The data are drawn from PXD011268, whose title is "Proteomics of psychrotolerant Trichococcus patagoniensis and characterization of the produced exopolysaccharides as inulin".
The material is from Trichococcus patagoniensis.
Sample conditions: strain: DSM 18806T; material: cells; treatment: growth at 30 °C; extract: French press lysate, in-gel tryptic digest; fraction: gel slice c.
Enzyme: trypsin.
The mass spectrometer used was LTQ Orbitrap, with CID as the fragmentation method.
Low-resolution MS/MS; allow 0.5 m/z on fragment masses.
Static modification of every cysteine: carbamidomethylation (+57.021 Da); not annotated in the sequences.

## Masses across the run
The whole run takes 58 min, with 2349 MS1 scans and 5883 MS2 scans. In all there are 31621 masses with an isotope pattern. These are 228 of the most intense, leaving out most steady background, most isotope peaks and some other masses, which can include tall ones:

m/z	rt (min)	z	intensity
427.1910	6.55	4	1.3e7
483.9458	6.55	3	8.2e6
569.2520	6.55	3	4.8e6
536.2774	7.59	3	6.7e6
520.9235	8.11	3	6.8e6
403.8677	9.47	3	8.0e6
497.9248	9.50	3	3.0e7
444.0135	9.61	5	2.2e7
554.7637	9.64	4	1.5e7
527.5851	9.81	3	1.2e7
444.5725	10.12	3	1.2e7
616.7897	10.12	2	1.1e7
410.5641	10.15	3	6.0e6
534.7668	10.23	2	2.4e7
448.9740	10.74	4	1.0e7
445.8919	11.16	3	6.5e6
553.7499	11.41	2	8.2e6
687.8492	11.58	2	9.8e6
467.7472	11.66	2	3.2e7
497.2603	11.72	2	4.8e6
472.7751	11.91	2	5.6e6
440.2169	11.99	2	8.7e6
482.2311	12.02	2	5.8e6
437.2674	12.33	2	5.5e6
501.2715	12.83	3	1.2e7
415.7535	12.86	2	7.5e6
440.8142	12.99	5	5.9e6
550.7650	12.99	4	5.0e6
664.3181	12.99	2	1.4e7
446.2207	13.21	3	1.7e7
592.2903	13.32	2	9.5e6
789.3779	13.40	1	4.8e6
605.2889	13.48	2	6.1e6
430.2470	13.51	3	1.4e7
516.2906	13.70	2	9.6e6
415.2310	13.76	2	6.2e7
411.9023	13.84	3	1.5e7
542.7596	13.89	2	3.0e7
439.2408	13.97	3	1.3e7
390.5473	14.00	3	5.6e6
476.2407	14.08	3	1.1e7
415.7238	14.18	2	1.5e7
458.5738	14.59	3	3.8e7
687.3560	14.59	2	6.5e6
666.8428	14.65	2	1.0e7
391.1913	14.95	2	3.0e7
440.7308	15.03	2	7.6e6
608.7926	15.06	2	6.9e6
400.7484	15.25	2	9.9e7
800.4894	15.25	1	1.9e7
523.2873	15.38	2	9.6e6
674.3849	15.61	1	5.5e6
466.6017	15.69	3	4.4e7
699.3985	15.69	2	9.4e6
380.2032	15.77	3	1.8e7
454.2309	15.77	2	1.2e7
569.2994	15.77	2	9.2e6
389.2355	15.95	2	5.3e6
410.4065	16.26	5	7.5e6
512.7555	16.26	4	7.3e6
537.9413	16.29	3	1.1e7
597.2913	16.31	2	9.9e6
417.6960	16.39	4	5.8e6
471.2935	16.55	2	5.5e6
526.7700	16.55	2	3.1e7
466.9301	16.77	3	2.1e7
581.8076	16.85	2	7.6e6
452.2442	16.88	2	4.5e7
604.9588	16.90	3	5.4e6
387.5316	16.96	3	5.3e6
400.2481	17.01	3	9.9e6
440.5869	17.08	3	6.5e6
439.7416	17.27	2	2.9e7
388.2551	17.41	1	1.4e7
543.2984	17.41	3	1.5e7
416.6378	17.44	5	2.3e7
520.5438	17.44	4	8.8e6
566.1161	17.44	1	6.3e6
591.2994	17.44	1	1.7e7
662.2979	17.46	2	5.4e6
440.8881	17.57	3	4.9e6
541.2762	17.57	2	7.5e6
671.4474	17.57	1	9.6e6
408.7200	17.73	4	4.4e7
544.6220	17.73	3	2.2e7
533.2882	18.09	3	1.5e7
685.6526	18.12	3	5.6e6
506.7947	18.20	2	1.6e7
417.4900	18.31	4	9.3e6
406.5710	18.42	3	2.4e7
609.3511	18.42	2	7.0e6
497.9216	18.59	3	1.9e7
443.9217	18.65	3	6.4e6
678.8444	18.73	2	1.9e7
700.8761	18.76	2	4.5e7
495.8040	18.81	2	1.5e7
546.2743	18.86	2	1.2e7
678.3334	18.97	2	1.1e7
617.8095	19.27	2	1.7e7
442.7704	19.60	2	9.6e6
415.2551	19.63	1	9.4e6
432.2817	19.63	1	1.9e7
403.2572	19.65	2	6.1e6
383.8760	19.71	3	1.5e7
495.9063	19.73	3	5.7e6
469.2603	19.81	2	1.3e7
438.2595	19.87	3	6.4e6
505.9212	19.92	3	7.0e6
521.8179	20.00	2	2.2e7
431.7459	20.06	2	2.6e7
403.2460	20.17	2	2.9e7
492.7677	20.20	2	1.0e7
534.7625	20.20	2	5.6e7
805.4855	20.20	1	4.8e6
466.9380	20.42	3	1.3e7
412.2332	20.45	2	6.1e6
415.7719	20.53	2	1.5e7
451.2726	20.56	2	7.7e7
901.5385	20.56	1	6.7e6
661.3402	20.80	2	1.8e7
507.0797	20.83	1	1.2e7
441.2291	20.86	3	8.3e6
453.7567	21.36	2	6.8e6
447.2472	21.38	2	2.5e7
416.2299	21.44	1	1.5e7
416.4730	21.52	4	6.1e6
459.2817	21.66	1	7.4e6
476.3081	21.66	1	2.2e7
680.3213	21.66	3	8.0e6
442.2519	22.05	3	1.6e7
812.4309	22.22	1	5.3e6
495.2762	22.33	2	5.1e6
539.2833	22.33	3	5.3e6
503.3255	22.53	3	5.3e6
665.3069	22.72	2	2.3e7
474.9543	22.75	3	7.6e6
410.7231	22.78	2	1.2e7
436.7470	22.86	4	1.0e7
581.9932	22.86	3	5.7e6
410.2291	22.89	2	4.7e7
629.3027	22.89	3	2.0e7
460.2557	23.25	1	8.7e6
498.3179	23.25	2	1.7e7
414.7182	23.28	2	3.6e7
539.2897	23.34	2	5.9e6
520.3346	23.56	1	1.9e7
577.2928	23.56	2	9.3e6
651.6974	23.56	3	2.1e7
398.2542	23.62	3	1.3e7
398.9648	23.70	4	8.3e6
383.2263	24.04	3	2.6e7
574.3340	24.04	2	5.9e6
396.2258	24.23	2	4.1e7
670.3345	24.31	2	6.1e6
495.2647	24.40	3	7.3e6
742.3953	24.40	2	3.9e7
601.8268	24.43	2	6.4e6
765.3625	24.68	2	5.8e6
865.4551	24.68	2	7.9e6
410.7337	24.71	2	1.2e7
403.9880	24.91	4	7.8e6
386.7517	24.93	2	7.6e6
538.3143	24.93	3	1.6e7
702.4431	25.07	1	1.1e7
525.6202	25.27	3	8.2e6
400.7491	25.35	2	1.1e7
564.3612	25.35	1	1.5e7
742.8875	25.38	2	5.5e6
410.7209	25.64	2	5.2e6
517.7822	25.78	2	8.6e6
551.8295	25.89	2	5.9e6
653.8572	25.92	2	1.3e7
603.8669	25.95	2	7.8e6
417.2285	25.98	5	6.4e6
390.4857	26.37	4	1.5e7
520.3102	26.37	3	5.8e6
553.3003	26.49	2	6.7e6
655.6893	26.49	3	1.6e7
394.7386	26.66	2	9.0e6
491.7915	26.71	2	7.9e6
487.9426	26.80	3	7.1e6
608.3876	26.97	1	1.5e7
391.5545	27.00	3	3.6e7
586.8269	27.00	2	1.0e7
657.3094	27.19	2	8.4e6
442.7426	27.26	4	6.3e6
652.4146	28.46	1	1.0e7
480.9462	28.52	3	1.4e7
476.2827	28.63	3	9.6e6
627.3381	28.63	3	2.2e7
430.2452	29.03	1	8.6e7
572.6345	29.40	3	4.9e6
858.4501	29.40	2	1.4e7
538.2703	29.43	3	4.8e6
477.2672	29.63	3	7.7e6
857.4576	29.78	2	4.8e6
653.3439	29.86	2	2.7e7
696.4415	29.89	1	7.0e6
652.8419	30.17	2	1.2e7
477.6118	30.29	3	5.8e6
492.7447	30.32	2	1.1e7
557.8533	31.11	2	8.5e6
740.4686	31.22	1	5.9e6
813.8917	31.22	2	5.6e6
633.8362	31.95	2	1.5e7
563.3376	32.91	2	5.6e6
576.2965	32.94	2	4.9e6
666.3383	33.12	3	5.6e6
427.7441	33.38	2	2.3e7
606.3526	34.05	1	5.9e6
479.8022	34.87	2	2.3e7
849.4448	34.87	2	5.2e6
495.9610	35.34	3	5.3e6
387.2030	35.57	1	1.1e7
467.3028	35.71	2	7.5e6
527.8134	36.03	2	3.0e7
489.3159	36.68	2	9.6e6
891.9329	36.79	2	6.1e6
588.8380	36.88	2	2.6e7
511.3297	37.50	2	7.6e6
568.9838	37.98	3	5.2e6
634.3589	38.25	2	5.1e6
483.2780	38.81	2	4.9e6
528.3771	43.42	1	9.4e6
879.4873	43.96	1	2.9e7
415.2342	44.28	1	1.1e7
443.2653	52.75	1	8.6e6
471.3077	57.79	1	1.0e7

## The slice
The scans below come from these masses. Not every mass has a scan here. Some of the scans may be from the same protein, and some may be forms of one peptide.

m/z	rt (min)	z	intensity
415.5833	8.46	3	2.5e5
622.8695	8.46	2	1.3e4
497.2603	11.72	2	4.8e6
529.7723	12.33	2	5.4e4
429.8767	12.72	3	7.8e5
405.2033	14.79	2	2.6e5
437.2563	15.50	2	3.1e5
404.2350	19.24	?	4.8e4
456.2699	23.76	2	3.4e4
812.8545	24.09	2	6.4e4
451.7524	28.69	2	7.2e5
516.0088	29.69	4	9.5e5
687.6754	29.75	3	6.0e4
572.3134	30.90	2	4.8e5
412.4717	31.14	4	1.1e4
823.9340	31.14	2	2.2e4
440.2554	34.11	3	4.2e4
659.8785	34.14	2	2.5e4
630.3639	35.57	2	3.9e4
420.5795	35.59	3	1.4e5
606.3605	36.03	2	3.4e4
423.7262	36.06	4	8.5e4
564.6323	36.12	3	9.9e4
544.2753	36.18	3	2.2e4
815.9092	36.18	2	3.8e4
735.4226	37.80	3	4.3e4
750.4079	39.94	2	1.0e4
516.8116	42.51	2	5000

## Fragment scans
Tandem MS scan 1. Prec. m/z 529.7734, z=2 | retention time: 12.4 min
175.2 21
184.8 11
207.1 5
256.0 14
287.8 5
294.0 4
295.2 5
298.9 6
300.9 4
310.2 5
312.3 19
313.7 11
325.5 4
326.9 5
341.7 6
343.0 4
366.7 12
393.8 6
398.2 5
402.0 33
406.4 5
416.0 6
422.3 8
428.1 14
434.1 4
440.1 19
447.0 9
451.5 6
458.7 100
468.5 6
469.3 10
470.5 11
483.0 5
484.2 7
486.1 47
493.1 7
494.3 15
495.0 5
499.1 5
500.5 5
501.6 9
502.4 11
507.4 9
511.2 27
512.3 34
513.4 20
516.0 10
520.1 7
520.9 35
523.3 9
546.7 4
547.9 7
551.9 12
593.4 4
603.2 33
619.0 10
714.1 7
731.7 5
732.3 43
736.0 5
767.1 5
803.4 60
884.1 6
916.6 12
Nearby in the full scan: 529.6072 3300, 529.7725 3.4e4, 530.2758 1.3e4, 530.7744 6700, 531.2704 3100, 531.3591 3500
Proposed peptides:
1) AALAEYQHR 0.99
Protein: Isoprenyl transferase (C8U37_10911, A0A2T5IKA1)
Explained peaks: 175.2 -> y1; 256.0 -> b3; 295.2 -> y2-NH3; 312.3 -> y2; 366.7 -> y5(2+); 402.0 -> y6(2+); 422.3 -> y3-H2O; 440.1 -> y3; 458.7 -> y7(2+); 494.3 -> y8(2+); 520.9 -> parent-H2O(2+); 603.2 -> y4; 732.3 -> y5; 803.4 -> y6; 916.6 -> y7

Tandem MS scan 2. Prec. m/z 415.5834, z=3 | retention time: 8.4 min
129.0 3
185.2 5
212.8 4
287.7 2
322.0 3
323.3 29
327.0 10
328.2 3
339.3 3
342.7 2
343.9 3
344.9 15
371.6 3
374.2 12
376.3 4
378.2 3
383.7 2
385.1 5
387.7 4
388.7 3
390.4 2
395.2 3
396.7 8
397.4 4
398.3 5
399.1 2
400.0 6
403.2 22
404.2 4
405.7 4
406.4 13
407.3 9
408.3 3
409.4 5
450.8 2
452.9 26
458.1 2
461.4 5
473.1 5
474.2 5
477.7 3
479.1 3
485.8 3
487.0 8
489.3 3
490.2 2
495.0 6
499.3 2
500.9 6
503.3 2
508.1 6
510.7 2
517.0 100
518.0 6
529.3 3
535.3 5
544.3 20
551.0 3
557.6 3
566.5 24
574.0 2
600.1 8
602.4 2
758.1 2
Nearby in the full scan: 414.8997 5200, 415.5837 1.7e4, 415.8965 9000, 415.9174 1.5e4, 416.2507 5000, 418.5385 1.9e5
Proposed peptides:
1) IVKSGDASLAKR 0.99
Protein: Iron-regulated ABC transporter ATPase subunit SufC (C8U37_1126, A0A2T5IIU6)
Explained peaks: 323.3 -> y6(2+); 327.0 -> b7-H2O(2+); 344.9 -> y10(3+); 374.2 -> y3; 452.9 -> y9(2+); 487.0 -> y4; 517.0 -> y10(2+); 566.5 -> y11(2+); 600.1 -> b6

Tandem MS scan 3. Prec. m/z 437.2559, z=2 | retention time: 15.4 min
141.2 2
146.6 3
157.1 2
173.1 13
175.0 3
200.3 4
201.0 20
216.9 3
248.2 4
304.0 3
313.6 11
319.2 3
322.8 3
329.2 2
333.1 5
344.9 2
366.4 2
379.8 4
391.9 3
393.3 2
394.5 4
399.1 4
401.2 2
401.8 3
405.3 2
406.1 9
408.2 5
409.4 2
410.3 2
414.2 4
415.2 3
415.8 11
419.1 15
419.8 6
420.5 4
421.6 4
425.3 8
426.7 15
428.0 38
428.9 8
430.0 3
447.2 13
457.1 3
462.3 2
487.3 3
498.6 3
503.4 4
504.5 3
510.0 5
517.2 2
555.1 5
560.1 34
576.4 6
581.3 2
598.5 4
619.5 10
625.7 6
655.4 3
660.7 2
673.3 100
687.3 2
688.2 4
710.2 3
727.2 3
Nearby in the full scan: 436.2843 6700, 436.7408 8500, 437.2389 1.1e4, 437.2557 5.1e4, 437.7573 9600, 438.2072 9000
Proposed peptides:
1) AEILQATK 0.99
Protein: Isoprenyl transferase (C8U37_10911, A0A2T5IKA1)
Explained peaks: 173.1 -> a2; 201.0 -> b2; 248.2 -> y2; 319.2 -> y3; 428.0 -> parent-H2O(2+); 447.2 -> y4; 555.1 -> b5; 560.1 -> y5; 655.4 -> y6-H2O; 673.3 -> y6; 727.2 -> b7

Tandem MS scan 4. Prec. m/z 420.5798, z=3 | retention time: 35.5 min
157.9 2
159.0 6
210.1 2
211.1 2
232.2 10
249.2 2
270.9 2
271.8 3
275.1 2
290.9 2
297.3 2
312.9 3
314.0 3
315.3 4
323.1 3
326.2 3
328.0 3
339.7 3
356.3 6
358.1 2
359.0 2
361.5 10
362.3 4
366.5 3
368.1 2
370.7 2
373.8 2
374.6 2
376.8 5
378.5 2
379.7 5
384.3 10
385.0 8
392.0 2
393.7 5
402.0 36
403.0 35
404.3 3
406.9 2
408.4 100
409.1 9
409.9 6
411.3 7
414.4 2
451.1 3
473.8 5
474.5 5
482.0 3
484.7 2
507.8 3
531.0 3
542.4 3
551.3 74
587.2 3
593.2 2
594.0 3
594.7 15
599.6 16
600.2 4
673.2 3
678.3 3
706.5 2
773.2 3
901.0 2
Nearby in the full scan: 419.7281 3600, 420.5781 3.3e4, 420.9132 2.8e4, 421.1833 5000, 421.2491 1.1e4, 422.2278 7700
Proposed peptides:
1) ASSLKDALDVLK 0.99
Protein: V/A-type H+-transporting ATPase subunit C (C8U37_101252, A0A2T5IRG5)
Explained peaks: 159.0 -> b2; 385.0 -> b8-H2O(2+) or b8-NH3(2+); 393.7 -> b8(2+); 507.8 -> y9(2+); 551.3 -> y10(2+); 587.2 -> y5; 594.7 -> y11(2+); 673.2 -> b7; 773.2 -> y7

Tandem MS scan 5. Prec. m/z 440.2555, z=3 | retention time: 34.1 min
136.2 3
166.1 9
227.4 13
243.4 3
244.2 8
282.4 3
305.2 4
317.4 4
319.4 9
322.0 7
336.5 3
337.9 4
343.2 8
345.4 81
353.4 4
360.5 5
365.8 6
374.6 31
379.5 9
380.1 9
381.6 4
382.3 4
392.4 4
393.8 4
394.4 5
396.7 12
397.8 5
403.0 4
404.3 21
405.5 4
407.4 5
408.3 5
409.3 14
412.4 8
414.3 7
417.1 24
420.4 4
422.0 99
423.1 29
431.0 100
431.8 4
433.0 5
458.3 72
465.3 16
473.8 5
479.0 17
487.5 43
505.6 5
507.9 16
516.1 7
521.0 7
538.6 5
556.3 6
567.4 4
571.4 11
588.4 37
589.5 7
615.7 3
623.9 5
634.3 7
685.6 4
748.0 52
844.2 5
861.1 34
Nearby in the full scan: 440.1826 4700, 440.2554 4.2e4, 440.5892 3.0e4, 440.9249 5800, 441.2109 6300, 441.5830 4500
Proposed peptides:
1) NKYDINIIGLR 0.99
Protein: Trk system potassium uptake protein TrkA (C8U37_11844, A0A2T5IEH2)
Explained peaks: 343.2 -> y6(2+); 345.4 -> y3; 374.6 -> b6(2+); 431.0 -> b7(2+); 458.3 -> y4; 479.0 -> b8-H2O(2+); 487.5 -> b8(2+); 571.4 -> y5; 634.3 -> b5

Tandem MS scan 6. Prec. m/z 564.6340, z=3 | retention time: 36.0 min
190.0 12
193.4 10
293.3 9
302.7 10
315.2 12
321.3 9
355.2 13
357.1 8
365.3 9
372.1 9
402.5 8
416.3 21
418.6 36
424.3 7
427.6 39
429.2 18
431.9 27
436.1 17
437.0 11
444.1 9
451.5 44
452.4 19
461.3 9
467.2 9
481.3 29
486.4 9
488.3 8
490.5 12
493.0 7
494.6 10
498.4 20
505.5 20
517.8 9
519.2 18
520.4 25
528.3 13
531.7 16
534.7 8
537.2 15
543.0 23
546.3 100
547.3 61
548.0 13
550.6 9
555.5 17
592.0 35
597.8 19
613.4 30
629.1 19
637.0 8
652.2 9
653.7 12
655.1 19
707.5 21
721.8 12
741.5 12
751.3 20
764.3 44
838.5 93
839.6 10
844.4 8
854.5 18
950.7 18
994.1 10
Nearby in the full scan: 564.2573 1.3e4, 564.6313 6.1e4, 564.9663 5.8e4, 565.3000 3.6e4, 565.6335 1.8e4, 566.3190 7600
Proposed peptides:
1) RPEDDKISVMNFIK 0.99
Protein: Iron-regulated ABC transporter ATPase subunit SufC (C8U37_1126, A0A2T5IIU6)
Explained peaks: 365.3 -> b3-H2O; 427.6 -> b7(2+); 481.3 -> b4-NH3; 498.4 -> b4; 597.8 -> y10(2+); 613.4 -> b5; 652.2 -> y5; 741.5 -> b6; 751.3 -> y6; 838.5 -> y7; 839.6 -> y7 iso1; 854.5 -> b7

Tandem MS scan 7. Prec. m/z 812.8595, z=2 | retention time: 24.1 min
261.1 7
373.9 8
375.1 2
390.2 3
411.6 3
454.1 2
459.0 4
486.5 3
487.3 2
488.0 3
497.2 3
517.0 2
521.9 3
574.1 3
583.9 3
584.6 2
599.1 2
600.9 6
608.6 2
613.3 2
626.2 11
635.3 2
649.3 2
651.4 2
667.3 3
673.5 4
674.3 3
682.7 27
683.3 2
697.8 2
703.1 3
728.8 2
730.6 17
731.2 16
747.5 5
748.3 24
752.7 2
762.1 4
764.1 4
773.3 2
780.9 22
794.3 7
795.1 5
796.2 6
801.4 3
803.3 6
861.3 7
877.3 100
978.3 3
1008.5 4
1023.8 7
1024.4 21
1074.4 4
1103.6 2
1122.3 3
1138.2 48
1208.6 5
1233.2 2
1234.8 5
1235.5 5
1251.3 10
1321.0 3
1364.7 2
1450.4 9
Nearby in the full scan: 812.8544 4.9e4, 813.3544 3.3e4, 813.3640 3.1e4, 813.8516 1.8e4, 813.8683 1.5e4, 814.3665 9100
Proposed peptides:
1) MEILNM[Oxidation]PEEM[Oxidation]AER 0.99
Protein: Iron-regulated ABC transporter ATPase subunit SufC (C8U37_1126, A0A2T5IIU6)
Explained peaks: 261.1 -> b2; 373.9 -> b3; 375.1 -> y3; 459.0 -> a4; 521.9 -> y4; 626.2 -> y10(2+); 682.7 -> y11(2+); 731.2 -> b6-NH3; 748.3 -> b6; 762.1 -> y6-H2O; 877.3 -> y7; 1024.4 -> y8; 1138.2 -> y9; 1251.3 -> y10; 1450.4 -> b12

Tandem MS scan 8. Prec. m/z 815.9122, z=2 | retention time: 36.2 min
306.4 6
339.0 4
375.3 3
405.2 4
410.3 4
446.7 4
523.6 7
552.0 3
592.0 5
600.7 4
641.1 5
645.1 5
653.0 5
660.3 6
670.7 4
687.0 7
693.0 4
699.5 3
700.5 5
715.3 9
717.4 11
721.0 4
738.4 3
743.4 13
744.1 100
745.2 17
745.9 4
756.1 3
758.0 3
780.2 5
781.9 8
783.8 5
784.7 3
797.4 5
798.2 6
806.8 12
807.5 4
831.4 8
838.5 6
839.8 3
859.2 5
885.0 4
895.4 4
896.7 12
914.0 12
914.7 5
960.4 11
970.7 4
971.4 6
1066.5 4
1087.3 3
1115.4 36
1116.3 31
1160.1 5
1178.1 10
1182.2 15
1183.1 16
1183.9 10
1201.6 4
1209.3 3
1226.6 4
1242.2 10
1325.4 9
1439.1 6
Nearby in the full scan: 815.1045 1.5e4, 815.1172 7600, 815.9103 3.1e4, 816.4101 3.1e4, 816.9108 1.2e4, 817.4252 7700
Proposed peptides:
1) DLIEESINGPSAVMR 0.99
Protein: V/A-type H+-transporting ATPase subunit C (C8U37_101252, A0A2T5IRG5)
Explained peaks: 405.2 -> y3; 660.3 -> y6; 717.4 -> y7; 806.8 -> parent-H2O(2+); 831.4 -> y8; 971.4 -> b9; 1226.6 -> b12; 1325.4 -> b13

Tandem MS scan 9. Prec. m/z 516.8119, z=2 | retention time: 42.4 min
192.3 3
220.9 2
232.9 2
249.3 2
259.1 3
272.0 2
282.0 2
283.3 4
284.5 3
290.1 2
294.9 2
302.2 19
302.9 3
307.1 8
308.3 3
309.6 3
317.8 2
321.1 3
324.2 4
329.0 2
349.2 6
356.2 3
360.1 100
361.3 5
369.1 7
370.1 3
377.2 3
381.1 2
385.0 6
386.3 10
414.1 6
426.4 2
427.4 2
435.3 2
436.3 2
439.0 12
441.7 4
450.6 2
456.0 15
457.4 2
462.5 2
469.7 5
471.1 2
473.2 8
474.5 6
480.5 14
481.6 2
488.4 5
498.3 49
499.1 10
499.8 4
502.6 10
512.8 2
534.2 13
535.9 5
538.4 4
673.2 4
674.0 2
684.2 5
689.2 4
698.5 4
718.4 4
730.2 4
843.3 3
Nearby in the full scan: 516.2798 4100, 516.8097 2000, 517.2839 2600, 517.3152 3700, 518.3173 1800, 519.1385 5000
Proposed peptides: none found

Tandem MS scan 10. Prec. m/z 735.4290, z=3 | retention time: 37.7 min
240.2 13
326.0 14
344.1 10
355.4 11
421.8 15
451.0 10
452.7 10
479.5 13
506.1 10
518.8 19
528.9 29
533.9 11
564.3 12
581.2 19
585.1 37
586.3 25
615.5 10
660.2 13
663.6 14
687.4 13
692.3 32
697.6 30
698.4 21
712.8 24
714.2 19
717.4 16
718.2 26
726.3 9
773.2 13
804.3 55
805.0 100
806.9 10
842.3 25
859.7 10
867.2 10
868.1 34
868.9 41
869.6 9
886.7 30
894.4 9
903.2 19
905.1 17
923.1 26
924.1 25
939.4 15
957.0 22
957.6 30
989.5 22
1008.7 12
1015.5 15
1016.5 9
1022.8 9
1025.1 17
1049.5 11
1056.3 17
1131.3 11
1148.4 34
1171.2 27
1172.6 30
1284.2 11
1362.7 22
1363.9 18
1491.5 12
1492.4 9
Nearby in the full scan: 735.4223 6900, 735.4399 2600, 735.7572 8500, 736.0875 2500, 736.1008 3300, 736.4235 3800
Proposed peptides:
1) [Acetyl]-AINQKPLLLDVDEKPEVLK 0.99
Protein: Uracil permease (C8U37_103146, A0A2T5IPP9)
Explained peaks: 421.8 -> y7(2+); 451.0 -> b4-H2O; 528.9 -> y9(2+); 585.1 -> y5; 660.2 -> y17(3+); 697.6 -> y18(3+); 804.3 -> y14(2+); 842.3 -> y7; 868.9 -> y15(2+); 939.4 -> y8-H2O; 989.5 -> y17(2+); 1056.3 -> y9; 1148.4 -> b10; 1362.7 -> b12; 1363.9 -> b12 iso1; 1491.5 -> b13; 1492.4 -> b13 iso1

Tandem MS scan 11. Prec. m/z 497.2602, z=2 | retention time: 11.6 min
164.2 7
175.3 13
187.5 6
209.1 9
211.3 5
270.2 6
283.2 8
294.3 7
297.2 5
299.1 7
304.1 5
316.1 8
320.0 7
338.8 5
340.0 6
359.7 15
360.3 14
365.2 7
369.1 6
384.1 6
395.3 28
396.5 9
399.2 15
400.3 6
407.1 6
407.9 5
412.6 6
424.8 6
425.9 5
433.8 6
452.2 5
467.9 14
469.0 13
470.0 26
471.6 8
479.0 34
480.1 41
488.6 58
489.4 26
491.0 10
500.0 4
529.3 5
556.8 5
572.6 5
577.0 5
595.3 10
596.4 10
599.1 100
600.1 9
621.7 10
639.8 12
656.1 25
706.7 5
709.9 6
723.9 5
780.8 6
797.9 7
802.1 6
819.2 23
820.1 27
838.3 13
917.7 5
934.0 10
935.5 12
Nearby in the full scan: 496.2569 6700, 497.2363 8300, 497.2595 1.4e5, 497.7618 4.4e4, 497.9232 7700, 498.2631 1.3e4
Proposed peptides:
1) RLEAEGYR 0.98
Protein: Iron-regulated ABC transporter ATPase subunit SufC (C8U37_1126, A0A2T5IIU6)
Explained peaks: 270.2 -> b2; 395.3 -> y3; 396.5 -> y3 iso1; 399.2 -> b3; 452.2 -> b4-H2O; 470.0 -> b4; 488.6 -> parent-H2O(2+); 595.3 -> y5; 599.1 -> b5; 600.1 -> b5 iso1; 656.1 -> b6; 819.2 -> b7

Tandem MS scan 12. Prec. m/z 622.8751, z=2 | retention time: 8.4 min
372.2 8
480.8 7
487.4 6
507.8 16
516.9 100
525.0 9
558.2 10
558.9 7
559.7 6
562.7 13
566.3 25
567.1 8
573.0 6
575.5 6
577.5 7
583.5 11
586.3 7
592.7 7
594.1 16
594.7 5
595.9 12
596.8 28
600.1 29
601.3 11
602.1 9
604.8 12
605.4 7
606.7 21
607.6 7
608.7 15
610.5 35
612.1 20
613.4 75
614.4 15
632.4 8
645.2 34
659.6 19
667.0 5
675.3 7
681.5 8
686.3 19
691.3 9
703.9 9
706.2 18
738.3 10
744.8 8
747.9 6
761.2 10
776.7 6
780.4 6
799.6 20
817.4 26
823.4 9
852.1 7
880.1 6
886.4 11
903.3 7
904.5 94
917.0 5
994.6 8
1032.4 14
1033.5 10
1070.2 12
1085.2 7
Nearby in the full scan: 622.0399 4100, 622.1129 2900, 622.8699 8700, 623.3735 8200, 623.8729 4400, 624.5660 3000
Same neutral mass as scan 2, in a different charge state and at about the same time. Recurring here: that scan's b6, y10(2+) and y11(2+).
Proposed peptides:
1) IVKSGDASLAKR 0.99
Protein: Iron-regulated ABC transporter ATPase subunit SufC (C8U37_1126, A0A2T5IIU6)
Explained peaks: 516.9 -> y10(2+); 566.3 -> y11(2+); 600.1 -> b6; 601.3 -> b6 iso1; 613.4 -> parent-H2O(2+); 645.2 -> y6; 817.4 -> y8; 886.4 -> y9-H2O; 904.5 -> y9; 1032.4 -> y10; 1033.5 -> y10 iso1

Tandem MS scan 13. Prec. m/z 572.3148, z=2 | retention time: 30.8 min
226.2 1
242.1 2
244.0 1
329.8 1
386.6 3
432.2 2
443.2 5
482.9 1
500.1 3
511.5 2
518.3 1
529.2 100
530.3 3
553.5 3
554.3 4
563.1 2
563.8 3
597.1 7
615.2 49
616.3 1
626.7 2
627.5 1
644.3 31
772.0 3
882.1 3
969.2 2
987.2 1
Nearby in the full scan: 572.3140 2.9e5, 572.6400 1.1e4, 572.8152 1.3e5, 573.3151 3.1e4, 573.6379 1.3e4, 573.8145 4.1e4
Proposed peptides:
1) [Gln->pyro-Glu]-QFLKDPGLSR 0.99
Protein: Uracil permease (C8U37_103146, A0A2T5IPP9)
Explained peaks: 242.1 -> b2-NH3; 386.6 -> y7(2+); 432.2 -> y4; 443.2 -> y8(2+); 500.1 -> b4; 529.2 -> y5; 530.3 -> y5 iso1; 597.1 -> b5-H2O; 615.2 -> b5; 616.3 -> b5 iso1; 644.3 -> y6

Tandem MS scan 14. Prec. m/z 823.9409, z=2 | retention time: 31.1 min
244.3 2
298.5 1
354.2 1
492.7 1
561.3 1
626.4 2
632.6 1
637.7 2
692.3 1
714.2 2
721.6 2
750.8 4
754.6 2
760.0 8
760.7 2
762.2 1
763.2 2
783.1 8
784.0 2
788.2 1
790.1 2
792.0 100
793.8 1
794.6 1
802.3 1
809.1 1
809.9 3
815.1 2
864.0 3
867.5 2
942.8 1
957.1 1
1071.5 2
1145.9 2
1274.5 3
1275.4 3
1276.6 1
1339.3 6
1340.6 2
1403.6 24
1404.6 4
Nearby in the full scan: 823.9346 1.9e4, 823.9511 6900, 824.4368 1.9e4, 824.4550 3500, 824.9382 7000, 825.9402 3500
Proposed peptides:
1) RNEILQLM[Oxidation]M[Oxidation]IEPK 0.99
Protein: Iron-regulated ABC transporter ATPase subunit SufC (C8U37_1126, A0A2T5IIU6)
Explained peaks: 754.6 -> b6; 763.2 -> y6-NH3; 1274.5 -> b10; 1403.6 -> b11; 1404.6 -> b11 iso1

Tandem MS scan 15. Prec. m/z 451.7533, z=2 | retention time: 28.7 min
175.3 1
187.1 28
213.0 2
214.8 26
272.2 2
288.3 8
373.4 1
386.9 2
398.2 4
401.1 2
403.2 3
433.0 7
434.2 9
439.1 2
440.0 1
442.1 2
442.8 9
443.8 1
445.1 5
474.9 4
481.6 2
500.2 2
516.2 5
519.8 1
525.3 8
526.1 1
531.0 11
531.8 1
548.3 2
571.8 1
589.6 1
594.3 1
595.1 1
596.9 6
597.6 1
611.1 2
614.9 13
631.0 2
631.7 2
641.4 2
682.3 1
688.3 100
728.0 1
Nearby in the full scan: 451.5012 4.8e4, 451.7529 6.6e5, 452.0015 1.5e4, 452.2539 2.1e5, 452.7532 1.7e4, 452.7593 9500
Proposed peptides:
1) TLGDLDLR 0.99
Protein: Trk system potassium uptake protein TrkA (C8U37_11844, A0A2T5IEH2)
Explained peaks: 187.1 -> a2; 214.8 -> b2; 288.3 -> y2; 403.2 -> y3; 442.8 -> parent-H2O(2+); 500.2 -> b5; 516.2 -> y4; 688.3 -> y6

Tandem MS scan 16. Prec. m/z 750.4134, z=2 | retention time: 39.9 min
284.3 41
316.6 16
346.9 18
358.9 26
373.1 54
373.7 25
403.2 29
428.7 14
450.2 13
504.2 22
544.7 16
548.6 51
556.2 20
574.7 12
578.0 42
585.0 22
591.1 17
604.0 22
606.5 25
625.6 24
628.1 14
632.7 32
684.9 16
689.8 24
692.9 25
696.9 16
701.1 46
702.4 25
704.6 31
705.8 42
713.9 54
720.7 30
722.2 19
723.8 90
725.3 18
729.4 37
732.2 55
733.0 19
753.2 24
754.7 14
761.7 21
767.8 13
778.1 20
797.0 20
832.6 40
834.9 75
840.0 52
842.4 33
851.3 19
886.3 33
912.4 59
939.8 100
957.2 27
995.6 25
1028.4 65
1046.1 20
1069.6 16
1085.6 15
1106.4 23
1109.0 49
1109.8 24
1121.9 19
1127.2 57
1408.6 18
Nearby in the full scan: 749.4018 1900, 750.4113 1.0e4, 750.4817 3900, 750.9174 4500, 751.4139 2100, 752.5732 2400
Proposed peptides:
1) VTTIGWIDQLPEK 0.99
Protein: Isoprenyl transferase (C8U37_10911, A0A2T5IKA1)
Explained peaks: 373.1 -> y3; 701.1 -> y12(2+); 729.4 -> y6; 753.2 -> b7-H2O; 842.4 -> y7; 886.3 -> b8; 1028.4 -> y8; 1085.6 -> y9

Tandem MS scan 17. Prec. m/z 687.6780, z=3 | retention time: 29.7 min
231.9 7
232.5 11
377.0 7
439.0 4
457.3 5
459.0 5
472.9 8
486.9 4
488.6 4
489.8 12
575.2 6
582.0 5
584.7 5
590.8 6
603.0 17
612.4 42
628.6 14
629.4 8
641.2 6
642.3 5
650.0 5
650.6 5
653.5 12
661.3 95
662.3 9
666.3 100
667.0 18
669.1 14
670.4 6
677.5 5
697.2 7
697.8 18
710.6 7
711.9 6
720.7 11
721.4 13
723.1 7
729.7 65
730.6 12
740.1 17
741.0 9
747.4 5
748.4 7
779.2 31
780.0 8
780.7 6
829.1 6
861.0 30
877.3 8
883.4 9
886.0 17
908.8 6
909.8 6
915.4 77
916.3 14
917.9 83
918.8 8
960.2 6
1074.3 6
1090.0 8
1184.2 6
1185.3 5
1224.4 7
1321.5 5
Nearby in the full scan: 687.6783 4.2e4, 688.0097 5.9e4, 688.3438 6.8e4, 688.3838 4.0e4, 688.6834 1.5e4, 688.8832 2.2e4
Proposed peptides:
1) LLNYVHPTFVHVM[Oxidation]M[Oxidation]DGR 0.99
Protein: Iron-regulated ABC transporter ATPase subunit SufC (C8U37_1126, A0A2T5IIU6)
Explained peaks: 231.9 -> y2; 439.0 -> y7(2+); 488.6 -> y8(2+); 575.2 -> a5; 603.0 -> b5; 612.4 -> y15(3+) or y10(2+); 641.2 -> y5; 661.3 -> y11(2+) or b11(2+); 720.7 -> y12-H2O(2+); 729.7 -> y12(2+); 740.1 -> y6 or b6; 779.2 -> y13(2+); 861.0 -> y14(2+); 877.3 -> y7; 915.4 -> b15(2+); 917.9 -> y15(2+); 1224.4 -> y10

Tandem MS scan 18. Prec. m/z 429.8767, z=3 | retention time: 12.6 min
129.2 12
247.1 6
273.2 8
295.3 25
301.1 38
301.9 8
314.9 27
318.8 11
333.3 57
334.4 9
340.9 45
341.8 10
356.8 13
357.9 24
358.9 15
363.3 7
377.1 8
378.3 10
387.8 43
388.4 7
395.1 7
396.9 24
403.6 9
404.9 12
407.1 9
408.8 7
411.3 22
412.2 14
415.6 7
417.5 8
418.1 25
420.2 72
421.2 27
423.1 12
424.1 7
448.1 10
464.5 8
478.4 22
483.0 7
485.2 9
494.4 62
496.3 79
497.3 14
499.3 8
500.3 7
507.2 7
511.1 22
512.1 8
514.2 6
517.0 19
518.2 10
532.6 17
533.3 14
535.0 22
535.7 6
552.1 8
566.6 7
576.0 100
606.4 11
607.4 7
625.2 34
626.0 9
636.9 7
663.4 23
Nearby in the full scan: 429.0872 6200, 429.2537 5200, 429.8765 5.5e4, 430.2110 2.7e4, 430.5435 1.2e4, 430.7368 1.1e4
Proposed peptides:
1) HYFSKEYGTR 0.99
Protein: V/A-type H+-transporting ATPase subunit C (C8U37_101252, A0A2T5IRG5)
Explained peaks: 273.2 -> a2; 301.1 -> b2; 333.3 -> y3; 387.8 -> b6-H2O(2+); 396.9 -> b6(2+); 420.2 -> a3; 448.1 -> b3; 478.4 -> b7(2+); 494.4 -> y8(2+); 496.3 -> y4; 497.3 -> y4 iso1; 576.0 -> y9(2+); 625.2 -> y5; 663.4 -> b5

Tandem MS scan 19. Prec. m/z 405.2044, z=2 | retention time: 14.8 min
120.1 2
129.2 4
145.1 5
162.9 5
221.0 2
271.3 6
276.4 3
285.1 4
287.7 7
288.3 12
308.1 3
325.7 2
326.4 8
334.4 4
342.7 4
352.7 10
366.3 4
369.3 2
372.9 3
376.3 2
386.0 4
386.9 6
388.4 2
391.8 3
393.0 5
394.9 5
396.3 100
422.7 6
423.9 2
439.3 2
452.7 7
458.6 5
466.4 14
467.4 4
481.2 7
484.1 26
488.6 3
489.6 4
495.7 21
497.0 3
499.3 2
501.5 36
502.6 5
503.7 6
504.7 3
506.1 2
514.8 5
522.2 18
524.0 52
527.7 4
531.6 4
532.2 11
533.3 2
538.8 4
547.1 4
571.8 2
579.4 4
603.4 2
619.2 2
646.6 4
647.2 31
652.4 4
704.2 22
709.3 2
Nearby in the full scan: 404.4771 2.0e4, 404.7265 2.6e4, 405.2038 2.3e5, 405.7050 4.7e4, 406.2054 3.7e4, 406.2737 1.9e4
Proposed peptides:
1) MRPVYGS 0.85
2) something unlisted 0.15
Protein: V/A-type H+-transporting ATPase subunit C (C8U37_101252, A0A2T5IRG5)
Explained peaks: 162.9 -> y2; 288.3 -> b2; 352.7 -> b6(2+); 396.3 -> parent-H2O(2+); 484.1 -> b4; 522.2 -> y5; 647.2 -> b5; 704.2 -> b6

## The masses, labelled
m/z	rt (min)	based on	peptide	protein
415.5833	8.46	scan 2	IVKSGDASLAKR	Iron-regulated ABC transporter ATPase subunit SufC (A0A2T5IIU6)
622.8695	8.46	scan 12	IVKSGDASLAKR	Iron-regulated ABC transporter ATPase subunit SufC (A0A2T5IIU6)
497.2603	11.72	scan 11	RLEAEGYR	Iron-regulated ABC transporter ATPase subunit SufC (A0A2T5IIU6)
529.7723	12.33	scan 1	AALAEYQHR	Isoprenyl transferase (A0A2T5IKA1)
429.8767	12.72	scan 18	HYFSKEYGTR	V/A-type H+-transporting ATPase subunit C (A0A2T5IRG5)
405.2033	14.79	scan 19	MRPVYGS	V/A-type H+-transporting ATPase subunit C (A0A2T5IRG5)
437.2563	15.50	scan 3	AEILQATK	Isoprenyl transferase (A0A2T5IKA1)
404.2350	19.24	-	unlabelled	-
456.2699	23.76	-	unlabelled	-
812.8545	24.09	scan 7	MEILNM[Oxidation]PEEM[Oxidation]AER	Iron-regulated ABC transporter ATPase subunit SufC (A0A2T5IIU6)
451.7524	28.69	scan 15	TLGDLDLR	Trk system potassium uptake protein TrkA (A0A2T5IEH2)
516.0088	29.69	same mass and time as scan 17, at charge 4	LLNYVHPTFVHVM[Oxidation]M[Oxidation]DGR	Iron-regulated ABC transporter ATPase subunit SufC (A0A2T5IIU6)
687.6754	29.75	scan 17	LLNYVHPTFVHVM[Oxidation]M[Oxidation]DGR	Iron-regulated ABC transporter ATPase subunit SufC (A0A2T5IIU6)
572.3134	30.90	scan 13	[Gln->pyro-Glu]-QFLKDPGLSR	Uracil permease (A0A2T5IPP9)
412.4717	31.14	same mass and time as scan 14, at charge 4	RNEILQLM[Oxidation]M[Oxidation]IEPK	Iron-regulated ABC transporter ATPase subunit SufC (A0A2T5IIU6)
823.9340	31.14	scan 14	RNEILQLM[Oxidation]M[Oxidation]IEPK	Iron-regulated ABC transporter ATPase subunit SufC (A0A2T5IIU6)
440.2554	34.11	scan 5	NKYDINIIGLR	Trk system potassium uptake protein TrkA (A0A2T5IEH2)
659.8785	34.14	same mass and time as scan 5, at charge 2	NKYDINIIGLR	Trk system potassium uptake protein TrkA (A0A2T5IEH2)
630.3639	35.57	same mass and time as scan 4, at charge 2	ASSLKDALDVLK	V/A-type H+-transporting ATPase subunit C (A0A2T5IRG5)
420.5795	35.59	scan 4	ASSLKDALDVLK	V/A-type H+-transporting ATPase subunit C (A0A2T5IRG5)
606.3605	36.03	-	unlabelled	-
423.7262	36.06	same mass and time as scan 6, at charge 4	RPEDDKISVMNFIK	Iron-regulated ABC transporter ATPase subunit SufC (A0A2T5IIU6)
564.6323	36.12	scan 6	RPEDDKISVMNFIK	Iron-regulated ABC transporter ATPase subunit SufC (A0A2T5IIU6)
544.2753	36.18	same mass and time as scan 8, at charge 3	DLIEESINGPSAVMR	V/A-type H+-transporting ATPase subunit C (A0A2T5IRG5)
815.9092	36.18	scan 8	DLIEESINGPSAVMR	V/A-type H+-transporting ATPase subunit C (A0A2T5IRG5)
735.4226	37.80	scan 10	[Acetyl]-AINQKPLLLDVDEKPEVLK	Uracil permease (A0A2T5IPP9)
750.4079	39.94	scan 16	VTTIGWIDQLPEK	Isoprenyl transferase (A0A2T5IKA1)
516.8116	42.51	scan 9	unlabelled	-

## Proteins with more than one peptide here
- Scans 1, 3 and 16: 3 peptides of Isoprenyl transferase (C8U37_10911, A0A2T5IKA1). These scans cover residues 111-123, 153-160 and 238-246 of its 253 residues.
- Scans 2, 6, 7, 11, 12, 14 and 17: 6 peptides of Iron-regulated ABC transporter ATPase subunit SufC (C8U37_1126, A0A2T5IIU6). These scans cover residues 109-122, 128-140, 153-165 and 207-242 of its 257 residues.
- Scans 4, 8, 18 and 19: 4 peptides of V/A-type H+-transporting ATPase subunit C (C8U37_101252, A0A2T5IRG5). These scans cover residues 32-43, 228-242, 244-253 and 329-335 of its 335 residues.
- Scans 5 and 15: 2 peptides of Trk system potassium uptake protein TrkA (C8U37_11844, A0A2T5IEH2). These scans cover residues 162-180 of its 222 residues.
- Scans 10 and 13: 2 peptides of Uracil permease (C8U37_103146, A0A2T5IPP9). These scans cover residues 2-20 and 269-278 of its 442 residues.